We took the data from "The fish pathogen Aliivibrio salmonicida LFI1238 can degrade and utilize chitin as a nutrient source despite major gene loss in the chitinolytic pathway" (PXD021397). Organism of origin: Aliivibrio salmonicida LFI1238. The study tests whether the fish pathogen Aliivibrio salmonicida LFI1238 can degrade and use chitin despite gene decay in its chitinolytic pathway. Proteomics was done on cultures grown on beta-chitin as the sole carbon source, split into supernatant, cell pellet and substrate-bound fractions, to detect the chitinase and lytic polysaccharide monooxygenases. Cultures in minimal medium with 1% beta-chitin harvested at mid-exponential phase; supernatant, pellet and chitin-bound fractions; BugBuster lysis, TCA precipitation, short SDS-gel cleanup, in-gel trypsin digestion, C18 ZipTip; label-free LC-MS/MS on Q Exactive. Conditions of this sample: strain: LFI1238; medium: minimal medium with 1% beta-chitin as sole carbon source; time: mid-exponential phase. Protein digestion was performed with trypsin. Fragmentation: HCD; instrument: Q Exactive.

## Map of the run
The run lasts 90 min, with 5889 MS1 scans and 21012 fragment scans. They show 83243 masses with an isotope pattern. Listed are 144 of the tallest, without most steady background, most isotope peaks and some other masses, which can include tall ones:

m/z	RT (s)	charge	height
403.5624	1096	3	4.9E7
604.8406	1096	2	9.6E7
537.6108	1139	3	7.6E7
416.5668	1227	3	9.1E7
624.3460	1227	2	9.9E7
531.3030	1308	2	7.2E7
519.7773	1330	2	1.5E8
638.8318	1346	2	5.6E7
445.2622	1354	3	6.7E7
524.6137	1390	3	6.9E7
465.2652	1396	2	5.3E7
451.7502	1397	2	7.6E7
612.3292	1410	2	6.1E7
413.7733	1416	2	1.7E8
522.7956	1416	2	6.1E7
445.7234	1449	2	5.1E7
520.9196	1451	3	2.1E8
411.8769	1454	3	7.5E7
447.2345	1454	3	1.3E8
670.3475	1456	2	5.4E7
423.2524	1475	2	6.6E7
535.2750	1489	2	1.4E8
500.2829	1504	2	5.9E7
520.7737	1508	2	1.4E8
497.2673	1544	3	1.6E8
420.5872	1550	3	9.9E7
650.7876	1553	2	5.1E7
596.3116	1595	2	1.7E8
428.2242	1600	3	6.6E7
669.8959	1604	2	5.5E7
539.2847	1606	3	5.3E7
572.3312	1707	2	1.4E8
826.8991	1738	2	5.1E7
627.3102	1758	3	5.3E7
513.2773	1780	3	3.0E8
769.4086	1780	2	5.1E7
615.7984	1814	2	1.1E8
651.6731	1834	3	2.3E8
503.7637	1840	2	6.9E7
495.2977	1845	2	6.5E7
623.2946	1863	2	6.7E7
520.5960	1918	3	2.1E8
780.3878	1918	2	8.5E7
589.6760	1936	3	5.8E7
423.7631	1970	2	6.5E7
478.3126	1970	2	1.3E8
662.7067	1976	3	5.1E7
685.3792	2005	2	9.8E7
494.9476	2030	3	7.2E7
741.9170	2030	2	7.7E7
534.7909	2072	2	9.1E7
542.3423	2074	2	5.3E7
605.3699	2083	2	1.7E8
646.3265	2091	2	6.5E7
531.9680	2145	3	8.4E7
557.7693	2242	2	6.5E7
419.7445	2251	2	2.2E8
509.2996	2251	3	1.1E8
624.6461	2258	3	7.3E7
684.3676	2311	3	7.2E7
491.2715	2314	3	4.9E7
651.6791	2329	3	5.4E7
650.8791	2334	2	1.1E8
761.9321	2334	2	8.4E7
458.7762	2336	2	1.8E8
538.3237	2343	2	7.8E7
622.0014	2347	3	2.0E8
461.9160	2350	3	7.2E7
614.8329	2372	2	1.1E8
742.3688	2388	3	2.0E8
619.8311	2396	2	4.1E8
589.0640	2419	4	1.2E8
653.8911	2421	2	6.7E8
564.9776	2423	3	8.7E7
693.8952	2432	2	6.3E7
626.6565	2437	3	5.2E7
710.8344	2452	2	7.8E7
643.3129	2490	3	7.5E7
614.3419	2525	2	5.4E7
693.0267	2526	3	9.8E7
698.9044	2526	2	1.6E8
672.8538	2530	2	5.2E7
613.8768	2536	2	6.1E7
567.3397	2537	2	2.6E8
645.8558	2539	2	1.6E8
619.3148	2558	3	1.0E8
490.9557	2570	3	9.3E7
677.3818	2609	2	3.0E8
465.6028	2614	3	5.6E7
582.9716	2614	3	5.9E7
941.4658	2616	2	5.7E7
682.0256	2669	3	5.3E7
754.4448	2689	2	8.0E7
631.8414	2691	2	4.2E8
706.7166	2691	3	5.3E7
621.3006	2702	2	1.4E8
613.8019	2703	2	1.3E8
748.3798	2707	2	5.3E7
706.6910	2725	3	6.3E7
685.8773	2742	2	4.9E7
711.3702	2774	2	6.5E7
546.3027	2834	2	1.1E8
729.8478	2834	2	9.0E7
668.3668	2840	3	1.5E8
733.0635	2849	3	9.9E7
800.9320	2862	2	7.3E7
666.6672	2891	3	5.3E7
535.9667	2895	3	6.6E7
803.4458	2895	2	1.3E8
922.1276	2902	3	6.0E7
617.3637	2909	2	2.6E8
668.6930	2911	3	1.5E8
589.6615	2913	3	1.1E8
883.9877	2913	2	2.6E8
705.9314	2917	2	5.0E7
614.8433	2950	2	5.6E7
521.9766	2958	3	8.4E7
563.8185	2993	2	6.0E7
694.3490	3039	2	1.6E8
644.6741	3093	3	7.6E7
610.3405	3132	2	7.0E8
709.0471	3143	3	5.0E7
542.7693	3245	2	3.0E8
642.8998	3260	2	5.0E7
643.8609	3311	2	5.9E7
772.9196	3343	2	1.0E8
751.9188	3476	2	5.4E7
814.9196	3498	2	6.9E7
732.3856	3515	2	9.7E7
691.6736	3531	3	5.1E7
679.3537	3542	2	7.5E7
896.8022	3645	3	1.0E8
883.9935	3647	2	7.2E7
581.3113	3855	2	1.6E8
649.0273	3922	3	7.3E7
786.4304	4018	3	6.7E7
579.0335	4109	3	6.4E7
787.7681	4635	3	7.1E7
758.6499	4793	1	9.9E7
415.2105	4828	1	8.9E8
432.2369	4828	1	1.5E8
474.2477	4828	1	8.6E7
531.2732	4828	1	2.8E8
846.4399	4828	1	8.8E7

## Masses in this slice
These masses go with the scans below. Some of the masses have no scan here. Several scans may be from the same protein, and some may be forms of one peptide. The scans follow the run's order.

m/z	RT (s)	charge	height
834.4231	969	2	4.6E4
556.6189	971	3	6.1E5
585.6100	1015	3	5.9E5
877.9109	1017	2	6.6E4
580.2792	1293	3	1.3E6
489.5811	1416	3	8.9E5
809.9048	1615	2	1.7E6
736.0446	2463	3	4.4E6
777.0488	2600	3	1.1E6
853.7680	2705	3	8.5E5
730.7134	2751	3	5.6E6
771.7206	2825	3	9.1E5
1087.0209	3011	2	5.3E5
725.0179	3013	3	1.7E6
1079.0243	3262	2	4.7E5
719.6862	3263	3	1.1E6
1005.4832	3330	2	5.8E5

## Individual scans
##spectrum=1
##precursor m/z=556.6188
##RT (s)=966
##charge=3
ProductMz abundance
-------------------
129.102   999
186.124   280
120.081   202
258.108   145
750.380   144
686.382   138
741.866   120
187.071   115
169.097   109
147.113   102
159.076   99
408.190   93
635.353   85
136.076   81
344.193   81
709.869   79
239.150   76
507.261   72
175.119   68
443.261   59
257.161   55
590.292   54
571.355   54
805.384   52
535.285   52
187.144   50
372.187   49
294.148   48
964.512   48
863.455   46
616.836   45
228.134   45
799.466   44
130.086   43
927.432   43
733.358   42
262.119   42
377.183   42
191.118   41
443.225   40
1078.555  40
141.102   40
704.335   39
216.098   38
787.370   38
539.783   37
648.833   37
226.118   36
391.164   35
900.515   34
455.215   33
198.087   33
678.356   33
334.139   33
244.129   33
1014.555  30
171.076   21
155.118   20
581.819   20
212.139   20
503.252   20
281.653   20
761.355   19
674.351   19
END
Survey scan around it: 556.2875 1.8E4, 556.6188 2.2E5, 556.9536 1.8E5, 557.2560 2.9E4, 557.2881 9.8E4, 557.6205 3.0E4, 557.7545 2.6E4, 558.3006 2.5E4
Ion assignments:
129.102	y1-H2O
186.124	b2
120.081	b3-H2O++
258.108	int. ADA
750.380	y6
686.382	y6-CH4SO
741.866	y13++
187.071	int. AD
169.097	b2-NH3
147.113	y1
159.076	int. AD-CO
408.190	y3
635.353	y5
344.193	a4
709.869	y13-CH4SO++
239.150	b3-H2O
507.261	y4
443.261	y4-CH4SO
257.161	b3
590.292	b6
571.355	y5-CH4SO
805.384	b8
535.285	precursor-CH4SO+++
372.187	b4
294.148	y2
964.512	y8
616.836	y11-CH4SO++
799.466	y7-CH4SO
130.086	y1-NH3
733.358	y6-NH3
262.119	int. FN
443.225	b5
1078.555	y9
704.335	b7
216.098	int. NT
787.370	b8-H2O
539.783	y9++
648.833	y11++
391.164	y3-NH3
900.515	y8-CH4SO
198.087	int. NT-H2O
334.139	int. DAF
244.129	int. DK
1014.555	y9-CH4SO
Call: GKADAFNTIDKVNM(ox)K
Confidence: 0.99

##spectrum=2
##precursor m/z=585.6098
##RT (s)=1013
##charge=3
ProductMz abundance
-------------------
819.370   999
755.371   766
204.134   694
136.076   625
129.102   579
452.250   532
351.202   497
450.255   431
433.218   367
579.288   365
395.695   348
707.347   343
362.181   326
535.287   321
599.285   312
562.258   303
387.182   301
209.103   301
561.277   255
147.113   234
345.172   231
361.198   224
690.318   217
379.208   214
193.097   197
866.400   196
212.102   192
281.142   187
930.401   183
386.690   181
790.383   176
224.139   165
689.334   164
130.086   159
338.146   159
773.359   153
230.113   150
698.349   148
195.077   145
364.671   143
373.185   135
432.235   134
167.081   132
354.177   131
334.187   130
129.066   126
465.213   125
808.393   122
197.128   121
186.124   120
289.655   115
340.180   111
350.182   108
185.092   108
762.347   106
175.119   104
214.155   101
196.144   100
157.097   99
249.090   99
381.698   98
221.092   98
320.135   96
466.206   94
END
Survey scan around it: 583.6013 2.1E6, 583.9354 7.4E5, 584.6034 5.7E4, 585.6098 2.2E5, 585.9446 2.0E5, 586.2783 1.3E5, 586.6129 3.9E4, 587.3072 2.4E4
Ion assignments:
819.370	y7
755.371	y7-CH4SO
204.134	y2
136.076	imm Y
129.102	y1-H2O
452.250	y4
351.202	y3
433.218	b4-NH3
579.288	b5
395.695	b7-H2O++
707.347	b6
362.181	b3-NH3
535.287	y5-CH4SO
599.285	y5
562.258	b5-NH3
209.103	int. HA
561.277	b5-H2O
147.113	y1
345.172	b6-H2O++
361.198	b3-H2O
690.318	b6-NH3
379.208	b3
193.097	int. GY-CO
212.102	int. QT-H2O
281.142	b5-H2O++
930.401	y8-NH3
790.383	b7-H2O
224.139	b2-H2O
689.334	b6-H2O
130.086	y1-NH3
338.146	int. HAE
230.113	int. QT
698.349	y6-CH4SO
432.235	b4-H2O
354.177	b6++
465.213	y8-H2O++
808.393	b7
186.124	y2-H2O
762.347	y6
214.155	a2
249.090	int. M(ox)T
221.092	int. GY
320.135	int. HAE-H2O
466.206	int. HAEQ
Call: QLHAEQTQGYM(ox)TFGK
Confidence: 0.99

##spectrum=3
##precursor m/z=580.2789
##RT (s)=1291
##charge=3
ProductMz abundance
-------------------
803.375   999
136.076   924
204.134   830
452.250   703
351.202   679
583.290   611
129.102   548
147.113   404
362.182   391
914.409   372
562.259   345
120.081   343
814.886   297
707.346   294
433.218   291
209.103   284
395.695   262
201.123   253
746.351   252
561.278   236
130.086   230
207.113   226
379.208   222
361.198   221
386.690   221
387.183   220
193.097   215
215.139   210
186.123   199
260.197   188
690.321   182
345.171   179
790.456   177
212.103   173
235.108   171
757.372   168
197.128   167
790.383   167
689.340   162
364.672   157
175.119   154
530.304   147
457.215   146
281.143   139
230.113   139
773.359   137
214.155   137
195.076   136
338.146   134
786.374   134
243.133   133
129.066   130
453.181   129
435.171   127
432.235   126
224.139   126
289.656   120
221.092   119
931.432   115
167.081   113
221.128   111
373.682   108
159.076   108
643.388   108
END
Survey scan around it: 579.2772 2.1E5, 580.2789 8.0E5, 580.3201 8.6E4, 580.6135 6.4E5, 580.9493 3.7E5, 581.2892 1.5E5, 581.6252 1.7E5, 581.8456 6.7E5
Compared with scan 2, the neutral mass is about 15.99 Da lighter. Shared peaks include that scan's b3, b6, y1, y2, y3 and y4. Shifted by that mass: that scan's y5 to 583.290, y6 to 746.351, y7 to 803.375.
Ion assignments:
803.375	y7
136.076	imm Y
204.134	y2
452.250	y4
351.202	y3
583.290	y5
129.102	y1-H2O
147.113	y1
362.182	b3-NH3
914.409	y8-NH3
562.259	b5-NH3
120.081	imm F
707.346	b6
433.218	b4-NH3
209.103	int. HA
395.695	b7-H2O++
746.351	y6
561.278	b5-H2O
130.086	y1-NH3
379.208	b3
361.198	b3-H2O
193.097	int. GY-CO
186.123	y2-H2O
690.321	b6-NH3
345.171	b6-H2O++
212.103	int. QT-H2O
790.383	b7-H2O
689.340	b6-H2O
364.672	y6-H2O++
457.215	y8-H2O++
281.143	b5-H2O++
230.113	int. QT
214.155	a2
338.146	int. HAE
453.181	int. GYMT
432.235	b4-H2O
224.139	b2-H2O
221.092	int. GY
931.432	y8
373.682	y6++
Call: QLHAEQTQGYMTFGK
Confidence: 0.99

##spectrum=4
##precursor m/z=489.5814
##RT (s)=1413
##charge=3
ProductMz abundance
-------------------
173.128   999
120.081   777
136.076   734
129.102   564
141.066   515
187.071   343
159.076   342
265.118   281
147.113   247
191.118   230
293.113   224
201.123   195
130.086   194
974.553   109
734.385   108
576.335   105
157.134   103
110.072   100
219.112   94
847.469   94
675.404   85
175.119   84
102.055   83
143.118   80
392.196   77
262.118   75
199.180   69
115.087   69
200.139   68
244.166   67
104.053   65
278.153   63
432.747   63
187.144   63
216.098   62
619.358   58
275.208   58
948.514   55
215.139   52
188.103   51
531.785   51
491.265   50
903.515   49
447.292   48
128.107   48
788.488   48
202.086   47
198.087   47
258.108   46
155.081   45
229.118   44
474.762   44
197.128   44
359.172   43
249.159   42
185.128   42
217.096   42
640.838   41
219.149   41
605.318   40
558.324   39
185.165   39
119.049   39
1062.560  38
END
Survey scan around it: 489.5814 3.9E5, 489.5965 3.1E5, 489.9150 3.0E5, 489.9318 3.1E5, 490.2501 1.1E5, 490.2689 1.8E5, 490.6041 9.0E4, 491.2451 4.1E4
Ion assignments:
120.081	imm F
129.102	y1-H2O
187.071	b2
159.076	a2
147.113	y1
130.086	y1-NH3
734.385	y6
847.469	y7
392.196	y3
104.053	imm M
278.153	y2
619.358	y5
948.514	y8
531.785	y9++
491.265	y4
258.108	b3
474.762	y8++
640.838	y11++
605.318	y10++
1062.560	y9
Call: ADAFNTIDKVNMK
Confidence: 0.99
Probably mixed in: SLYEADLVETAKK (3+, m/z 489.60): b2 201.123, y2 275.208, y4 447.292, y5 576.335, y6 675.404, y7 788.488, y8 903.515, y9 974.553

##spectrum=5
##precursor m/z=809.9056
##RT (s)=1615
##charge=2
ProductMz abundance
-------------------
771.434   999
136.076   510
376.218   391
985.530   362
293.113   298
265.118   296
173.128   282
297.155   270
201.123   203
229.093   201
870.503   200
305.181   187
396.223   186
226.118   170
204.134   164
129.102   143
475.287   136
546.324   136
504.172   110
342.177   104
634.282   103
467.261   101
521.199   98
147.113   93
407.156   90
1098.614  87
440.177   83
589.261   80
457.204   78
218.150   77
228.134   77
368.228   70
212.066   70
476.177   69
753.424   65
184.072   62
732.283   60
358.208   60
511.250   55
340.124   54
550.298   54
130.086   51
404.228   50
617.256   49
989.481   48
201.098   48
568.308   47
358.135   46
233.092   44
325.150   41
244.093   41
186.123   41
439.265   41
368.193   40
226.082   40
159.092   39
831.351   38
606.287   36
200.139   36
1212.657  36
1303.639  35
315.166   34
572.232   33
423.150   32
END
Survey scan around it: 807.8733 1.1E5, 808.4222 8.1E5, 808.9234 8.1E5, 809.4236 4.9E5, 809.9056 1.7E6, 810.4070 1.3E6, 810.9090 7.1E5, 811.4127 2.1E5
Ion assignments:
771.434	y8
136.076	imm Y
376.218	y4
985.530	y10
293.113	b2
265.118	a2
297.155	int. PQA
229.093	int. NN
870.503	y9
305.181	y3
396.223	int. VPQA
226.118	int. PQ
204.134	y2
129.102	y1-H2O
475.287	y5
546.324	y6
504.172	b4-NH3
342.177	int. NNL
634.282	b5
467.261	int. PQAVA
521.199	b4
147.113	y1
407.156	b3
1098.614	y11
457.204	int. NNLD
228.134	int. NL
753.424	y8-H2O
732.283	b6-NH3
358.208	y4-H2O
340.124	int. ENN-H2O
130.086	y1-NH3
617.256	b5-NH3
201.098	int. NN-CO
568.308	int. PQAVAT
358.135	int. ENN
244.093	int. EN
186.123	y2-H2O
226.082	int. EN-H2O
831.351	b7-NH3
606.287	a5
200.139	int. NL-CO
1212.657	y12
Call: YENNLDVPQAVATGK
Confidence: 0.99

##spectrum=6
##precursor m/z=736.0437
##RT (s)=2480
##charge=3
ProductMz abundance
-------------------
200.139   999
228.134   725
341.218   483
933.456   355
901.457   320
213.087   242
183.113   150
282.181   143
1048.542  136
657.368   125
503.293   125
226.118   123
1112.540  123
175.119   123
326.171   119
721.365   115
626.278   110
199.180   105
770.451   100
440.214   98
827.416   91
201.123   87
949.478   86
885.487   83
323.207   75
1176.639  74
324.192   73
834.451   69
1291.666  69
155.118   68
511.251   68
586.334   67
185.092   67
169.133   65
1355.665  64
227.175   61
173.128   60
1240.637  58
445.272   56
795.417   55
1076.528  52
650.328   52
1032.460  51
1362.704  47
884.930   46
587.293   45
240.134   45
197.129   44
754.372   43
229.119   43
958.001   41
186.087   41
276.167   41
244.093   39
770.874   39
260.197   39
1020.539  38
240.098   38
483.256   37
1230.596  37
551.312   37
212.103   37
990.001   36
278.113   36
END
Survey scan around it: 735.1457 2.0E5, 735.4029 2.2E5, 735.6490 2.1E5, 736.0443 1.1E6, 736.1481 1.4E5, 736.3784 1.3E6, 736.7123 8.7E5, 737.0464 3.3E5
Ion assignments:
200.139	a2
228.134	b2
341.218	b3
933.456	y17++
901.457	y17-CH4SO++
213.087	int. PD
1048.542	y10-CH4SO
657.368	y7-CH4SO
503.293	y5
1112.540	y10
175.119	y1
326.171	int. IPD
721.365	y7
626.278	int. PDLNAD
199.180	int. LI-CO
770.451	y8-CH4SO
440.214	int. PDLN
827.416	y15++
201.123	int. DL-CO
949.478	y9
323.207	b3-H2O
1176.639	y11-CH4SO
324.192	b3-NH3
834.451	y8
1291.666	y12-CH4SO
511.251	int. PDLNA
586.334	y6-CH4SO
185.092	int. PD-CO
1355.665	y12
227.175	int. LI
1240.637	y11
795.417	y15-CH4SO++
650.328	y6
1362.704	y13-CH4SO
884.930	y16++
229.119	int. DL
958.001	y18-CH4SO++
186.087	int. NA
276.167	y2
770.874	y14++
990.001	y18++
Call: NLIPDLNADKYDIAM(ox)GGITR
Confidence: 0.99

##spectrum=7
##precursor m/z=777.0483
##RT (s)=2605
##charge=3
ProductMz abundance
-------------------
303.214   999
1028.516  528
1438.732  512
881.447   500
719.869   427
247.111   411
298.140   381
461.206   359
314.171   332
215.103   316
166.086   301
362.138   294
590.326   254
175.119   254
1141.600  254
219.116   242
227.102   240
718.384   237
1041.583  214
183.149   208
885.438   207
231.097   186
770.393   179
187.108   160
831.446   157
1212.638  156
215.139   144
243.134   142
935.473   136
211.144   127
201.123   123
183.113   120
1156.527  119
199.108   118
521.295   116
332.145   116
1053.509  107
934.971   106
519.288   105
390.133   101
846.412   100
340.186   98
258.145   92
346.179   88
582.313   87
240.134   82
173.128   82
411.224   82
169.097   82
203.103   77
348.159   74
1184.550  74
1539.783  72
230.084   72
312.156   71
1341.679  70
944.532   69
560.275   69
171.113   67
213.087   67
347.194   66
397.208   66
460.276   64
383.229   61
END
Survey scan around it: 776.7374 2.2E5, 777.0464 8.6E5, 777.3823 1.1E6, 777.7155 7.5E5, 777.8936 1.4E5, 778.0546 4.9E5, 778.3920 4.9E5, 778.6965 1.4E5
Ion assignments:
303.214	y2
1028.516	y8
1438.732	y12
881.447	y7
719.869	y12++
247.111	int. VM(ox)
298.140	int. PEA
461.206	b4
314.171	b3
215.103	b2
362.138	int. DVM(ox)
590.326	y5
175.119	y1
1141.600	y9
219.116	int. VM(ox)-CO
227.102	int. PE
718.384	y6
885.438	y15++
231.097	int. TE
770.393	y13++
187.108	a2
1212.638	y10
935.473	y16++ isotope
201.123	int. VT
183.113	int. VT-H2O
199.108	int. TP
332.145	int. TET
1053.509	b10-CH4SO
934.971	y16++
519.288	y4
346.179	int. VM(ox)V
173.128	int. VT-CO
411.224	int. PEAL
203.103	int. TE-CO
348.159	int. M(ox)VT
1539.783	y13
1341.679	y11
560.275	b5
171.113	int. TP-CO
213.087	int. TE-H2O
397.208	b4-CH4SO
Call: VDVM(ox)VTETPEALFYQATDKR
Confidence: 0.99

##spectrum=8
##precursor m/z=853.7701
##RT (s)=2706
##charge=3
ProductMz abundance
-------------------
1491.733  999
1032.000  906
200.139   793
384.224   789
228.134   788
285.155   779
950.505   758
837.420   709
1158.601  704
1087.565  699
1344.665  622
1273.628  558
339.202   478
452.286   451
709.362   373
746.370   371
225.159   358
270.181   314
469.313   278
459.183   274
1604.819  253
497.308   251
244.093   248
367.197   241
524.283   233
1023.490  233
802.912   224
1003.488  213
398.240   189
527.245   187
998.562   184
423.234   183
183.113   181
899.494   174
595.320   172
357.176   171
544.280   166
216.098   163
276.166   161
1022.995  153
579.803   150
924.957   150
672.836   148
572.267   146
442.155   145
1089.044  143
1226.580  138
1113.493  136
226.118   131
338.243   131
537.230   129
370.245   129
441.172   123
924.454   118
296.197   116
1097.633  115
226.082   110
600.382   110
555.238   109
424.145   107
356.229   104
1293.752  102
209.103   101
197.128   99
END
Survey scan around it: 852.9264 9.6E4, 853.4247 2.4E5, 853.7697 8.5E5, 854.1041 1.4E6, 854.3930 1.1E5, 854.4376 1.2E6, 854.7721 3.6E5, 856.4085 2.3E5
Ion assignments:
1491.733	y13
1032.000	y19++
200.139	int. IN-CO
384.224	b4
228.134	int. IN
285.155	int. GIN
950.505	y8
837.420	y7
1158.601	y10
1087.565	y9
1344.665	y12
1273.628	y11
709.362	y6
746.370	y13++
270.181	b3
469.313	a5
1604.819	y14
497.308	b5
244.093	int. NE
367.197	b4-NH3
524.283	y4
1023.490	y19-NH3++
802.912	y14++
1003.488	y18++
398.240	int. GINI
423.234	y3
595.320	y5
357.176	int. NEI
544.280	y9++
216.098	int. TN
276.166	y2
1022.995	y19-H2O++
579.803	y10++
924.957	y16++ isotope
672.836	y12++
924.454	y16++
226.082	int. NE-H2O
356.229	a4
209.103	int. AH
Call: VGINIGGTNEIFADAHLQNATFTR
Confidence: 0.99

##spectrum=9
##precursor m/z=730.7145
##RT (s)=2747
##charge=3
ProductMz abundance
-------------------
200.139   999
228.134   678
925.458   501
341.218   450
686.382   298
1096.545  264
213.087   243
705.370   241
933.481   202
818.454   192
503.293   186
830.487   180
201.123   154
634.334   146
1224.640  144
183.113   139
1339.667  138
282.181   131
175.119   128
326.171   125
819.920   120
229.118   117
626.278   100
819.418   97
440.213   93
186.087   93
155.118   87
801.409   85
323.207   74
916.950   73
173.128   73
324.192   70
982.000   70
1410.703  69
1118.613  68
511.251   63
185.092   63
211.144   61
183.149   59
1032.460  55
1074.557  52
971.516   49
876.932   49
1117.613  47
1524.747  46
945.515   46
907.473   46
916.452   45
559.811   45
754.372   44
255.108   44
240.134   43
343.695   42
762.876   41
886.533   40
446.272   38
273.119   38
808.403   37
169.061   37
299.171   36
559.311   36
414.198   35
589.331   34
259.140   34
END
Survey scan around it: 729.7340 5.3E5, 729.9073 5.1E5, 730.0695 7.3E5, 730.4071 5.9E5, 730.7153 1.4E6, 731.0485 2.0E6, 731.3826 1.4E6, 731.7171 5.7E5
Compared with scan 6, the neutral mass is about 15.99 Da lighter. The peaks in common include that scan's b2, b3, y1 and y5. Moved by the same mass: scan 6's y6 to 634.334, y7 to 705.370, y8 to 818.454, y9 to 933.481, y10 to 1096.545.
Ion assignments:
200.139	a2
228.134	b2
925.458	y17++
341.218	b3
1096.545	y10
213.087	int. PD
705.370	y7
933.481	y9
818.454	y8
503.293	y5
634.334	y6
1224.640	y11
1339.667	y12
175.119	y1
326.171	int. IPD
819.920	y15++ isotope
229.118	int. DL
626.278	int. PDLNAD
819.418	y15++
440.213	int. PDLN
186.087	int. NA
323.207	b3-H2O
916.950	y17-NH3++
324.192	b3-NH3
982.000	y18++
1410.703	y13
511.251	int. PDLNA
185.092	int. PD-CO
211.144	int. IP
183.149	int. IP-CO
876.932	y16++
1524.747	y14
916.452	y9-NH3
762.876	y14++
446.272	y4
299.171	int. LNA
414.198	int. DLNA
259.140	y2-NH3
Call: NLIPDLNADKYDIAMGGITR
Confidence: 0.99
Probably mixed in: LSGEALQGEEGFGIDPATLER (3+, m/z 730.36): b2 201.123, y5 589.331, y6 686.382, y7 801.409, y9 971.516

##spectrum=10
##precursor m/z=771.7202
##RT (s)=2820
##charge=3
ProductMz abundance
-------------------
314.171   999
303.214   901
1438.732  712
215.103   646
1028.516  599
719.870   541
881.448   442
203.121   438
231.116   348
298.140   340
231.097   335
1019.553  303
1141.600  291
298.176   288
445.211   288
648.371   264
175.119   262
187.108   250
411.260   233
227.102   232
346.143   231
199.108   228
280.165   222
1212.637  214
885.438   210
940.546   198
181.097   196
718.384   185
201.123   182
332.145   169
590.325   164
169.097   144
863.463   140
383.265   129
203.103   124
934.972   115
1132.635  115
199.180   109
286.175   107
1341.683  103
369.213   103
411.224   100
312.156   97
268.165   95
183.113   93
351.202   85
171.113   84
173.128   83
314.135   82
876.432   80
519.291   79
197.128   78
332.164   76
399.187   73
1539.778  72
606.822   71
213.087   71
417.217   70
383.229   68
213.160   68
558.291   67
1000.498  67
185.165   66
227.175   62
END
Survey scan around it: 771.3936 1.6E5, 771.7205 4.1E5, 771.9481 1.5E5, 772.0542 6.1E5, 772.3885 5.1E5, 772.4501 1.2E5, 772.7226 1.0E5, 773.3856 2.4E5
Compared with scan 7, this peptide measures about 15.98 Da lighter. Recurring here: scan 7's y9, y10, y11, y12, y12++, y13, y15++ and y16++. Shifted by that mass: scan 7's b4 to 445.211.
Ion assignments:
314.171	b3
303.214	y2
1438.732	y12
215.103	b2
1028.516	y8
719.870	y12++
881.448	y7
203.121	int. VM-CO
231.116	int. VM
298.140	int. PEA
231.097	int. TE
1141.600	y9
445.211	b4
175.119	y1
187.108	a2
227.102	int. PE
346.143	int. DVM
199.108	int. TP
1212.637	y10
885.438	y15++
181.097	int. TP-H2O
718.384	y6
201.123	int. VT
332.145	int. TET
590.325	y5
203.103	int. TE-CO
934.972	y16++
286.175	a3
1341.683	y11
411.224	int. PEAL
183.113	int. VT-H2O
171.113	int. TP-CO
173.128	int. VT-CO
314.135	int. TET-H2O
876.432	y15-H2O++
519.291	y4
332.164	int. MVT
399.187	int. TPEA
1539.778	y13
606.822	y10++
213.087	int. TE-H2O
417.217	a4
558.291	int. PEALF
1000.498	y17++
Call: VDVMVTETPEALFYQATDKR
Confidence: 0.99

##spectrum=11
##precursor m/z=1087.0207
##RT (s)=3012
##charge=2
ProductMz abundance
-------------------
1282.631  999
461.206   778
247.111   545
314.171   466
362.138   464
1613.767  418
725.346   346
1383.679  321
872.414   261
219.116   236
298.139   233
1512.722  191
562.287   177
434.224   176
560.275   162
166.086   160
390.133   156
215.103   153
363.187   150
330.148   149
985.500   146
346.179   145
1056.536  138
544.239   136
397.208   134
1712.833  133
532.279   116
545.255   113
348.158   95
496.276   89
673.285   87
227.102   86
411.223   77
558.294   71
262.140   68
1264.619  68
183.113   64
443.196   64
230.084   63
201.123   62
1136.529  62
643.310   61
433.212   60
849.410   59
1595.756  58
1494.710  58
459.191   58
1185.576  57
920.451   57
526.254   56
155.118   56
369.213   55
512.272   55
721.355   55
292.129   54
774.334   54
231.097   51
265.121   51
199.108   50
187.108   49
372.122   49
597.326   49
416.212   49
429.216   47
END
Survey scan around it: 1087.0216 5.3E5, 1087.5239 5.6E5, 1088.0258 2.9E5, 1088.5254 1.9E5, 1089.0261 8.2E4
Relative to scan 7, this peptide measures about 156.10 Da lighter. The peaks in common include that scan's b2, b3, b4 and b5. Shifted by that mass: scan 7's y4 to 363.187 (y3 here), y5 to 434.224 (y4 here), y6 to 562.287 (y5 here), y7 to 725.346 (y6 here), y8 to 872.414 (y7 here).
Ion assignments:
1282.631	y11
461.206	b4
247.111	int. VM(ox)
314.171	b3
362.138	int. DVM(ox)
1613.767	y14
725.346	y6
1383.679	y12
872.414	y7
219.116	int. VM(ox)-CO
298.139	int. PEA
1512.722	y13
562.287	y5
434.224	y4
560.275	b5
215.103	b2
363.187	y3
330.148	int. M(ox)VT-H2O
985.500	y8
346.179	int. VM(ox)V
1056.536	y9
397.208	b4-CH4SO
1712.833	y15
532.279	a5
545.255	y5-NH3
348.158	int. M(ox)VT
496.276	b5-CH4SO
227.102	int. PE
411.223	int. PEAL
558.294	int. PEALF
262.140	y2
1264.619	y11-H2O
183.113	int. VT-H2O
443.196	b4-H2O
201.123	int. VT
643.310	b6-H2O
433.212	a4
1595.756	y14-H2O
1494.710	y13-H2O
1185.576	y10
721.355	int. PEALFY
292.129	int. YQ
231.097	int. TE
199.108	int. TP
187.108	a2
597.326	b6-CH4SO
416.212	y4-H2O
Call: VDVM(ox)VTETPEALFYQATDK
Confidence: 0.99

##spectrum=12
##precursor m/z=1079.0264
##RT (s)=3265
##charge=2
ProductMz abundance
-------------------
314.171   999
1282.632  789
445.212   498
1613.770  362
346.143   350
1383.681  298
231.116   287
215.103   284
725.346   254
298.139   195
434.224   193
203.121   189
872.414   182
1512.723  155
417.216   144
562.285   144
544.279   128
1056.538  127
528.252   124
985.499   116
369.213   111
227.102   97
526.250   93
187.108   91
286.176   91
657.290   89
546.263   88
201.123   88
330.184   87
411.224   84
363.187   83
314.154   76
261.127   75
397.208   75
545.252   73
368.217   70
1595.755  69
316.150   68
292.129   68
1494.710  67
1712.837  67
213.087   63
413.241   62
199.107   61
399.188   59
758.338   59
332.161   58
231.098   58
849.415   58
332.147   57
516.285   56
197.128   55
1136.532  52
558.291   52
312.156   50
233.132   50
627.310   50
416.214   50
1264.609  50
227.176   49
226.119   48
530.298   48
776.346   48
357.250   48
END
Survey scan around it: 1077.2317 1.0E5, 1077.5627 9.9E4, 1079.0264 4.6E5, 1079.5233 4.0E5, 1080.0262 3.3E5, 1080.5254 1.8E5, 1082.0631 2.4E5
Relative to scan 11, the neutral mass is about 15.99 Da lighter. The peaks in common include scan 11's y7, y8, y9, y11, y12, y13, y14 and y15. Moved by the same mass: that scan's b4 to 445.212, b5 to 544.279.
Ion assignments:
314.171	b3
1282.632	y11
445.212	b4
1613.770	y14
346.143	int. DVM
1383.681	y12
231.116	int. VM
215.103	b2
725.346	y6
298.139	int. PEA
434.224	y4
203.121	int. VM-CO
872.414	y7
1512.723	y13
417.216	a4
562.285	y5
544.279	b5
1056.538	y9
985.499	y8
227.102	int. PE
187.108	a2
286.176	a3
201.123	int. VT
330.184	int. VMV
411.224	int. PEAL
363.187	y3
545.252	y5-NH3
1595.755	b14
292.129	int. YQ
1494.710	y13-H2O
1712.837	y15
213.087	int. TE-H2O
199.107	int. TP
399.188	int. TPEA
231.098	int. TE
332.147	int. TET
516.285	a5
558.291	int. PEALF
416.214	y4-H2O
1264.609	y11-H2O
Call: VDVMVTETPEALFYQATDK
Confidence: 0.99

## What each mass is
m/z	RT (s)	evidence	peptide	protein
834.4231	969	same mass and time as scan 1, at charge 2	GKADAFNTIDKVNM(ox)K	Extracellular solute-binding protein (B6ELB6)
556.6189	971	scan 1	GKADAFNTIDKVNM(ox)K	Extracellular solute-binding protein (B6ELB6)
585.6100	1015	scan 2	QLHAEQTQGYM(ox)TFGK	Extracellular solute-binding protein (B6ELB6)
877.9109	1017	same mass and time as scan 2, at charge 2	QLHAEQTQGYM(ox)TFGK	Extracellular solute-binding protein (B6ELB6)
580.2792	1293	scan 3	QLHAEQTQGYMTFGK	Extracellular solute-binding protein (B6ELB6)
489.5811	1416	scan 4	ADAFNTIDKVNMK	Extracellular solute-binding protein (B6ELB6)
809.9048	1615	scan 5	YENNLDVPQAVATGK	Extracellular solute-binding protein (B6ELB6)
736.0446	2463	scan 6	NLIPDLNADKYDIAM(ox)GGITR	Extracellular solute-binding protein (B6ELB6)
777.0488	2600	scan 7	VDVM(ox)VTETPEALFYQATDKR	Extracellular solute-binding protein (B6ELB6)
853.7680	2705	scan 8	VGINIGGTNEIFADAHLQNATFTR	Extracellular solute-binding protein (B6ELB6)
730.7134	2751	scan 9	NLIPDLNADKYDIAMGGITR	Extracellular solute-binding protein (B6ELB6)
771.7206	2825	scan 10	VDVMVTETPEALFYQATDKR	Extracellular solute-binding protein (B6ELB6)
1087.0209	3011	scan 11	VDVM(ox)VTETPEALFYQATDK	Extracellular solute-binding protein (B6ELB6)
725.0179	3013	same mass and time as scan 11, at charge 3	VDVM(ox)VTETPEALFYQATDK	Extracellular solute-binding protein (B6ELB6)
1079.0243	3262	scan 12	VDVMVTETPEALFYQATDK	Extracellular solute-binding protein (B6ELB6)
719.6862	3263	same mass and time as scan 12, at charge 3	VDVMVTETPEALFYQATDK	Extracellular solute-binding protein (B6ELB6)
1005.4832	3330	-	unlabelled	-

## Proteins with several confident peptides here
- Scans 1, 2, 3, 4, 5, 6, 7, 8, 9, 10, 11 and 12: 8 peptides of Extracellular solute-binding protein (VSAL_I1534, B6ELB6). These scans cover residues 79-98, 103-117, 124-138 and 142-200 of its 253 residues.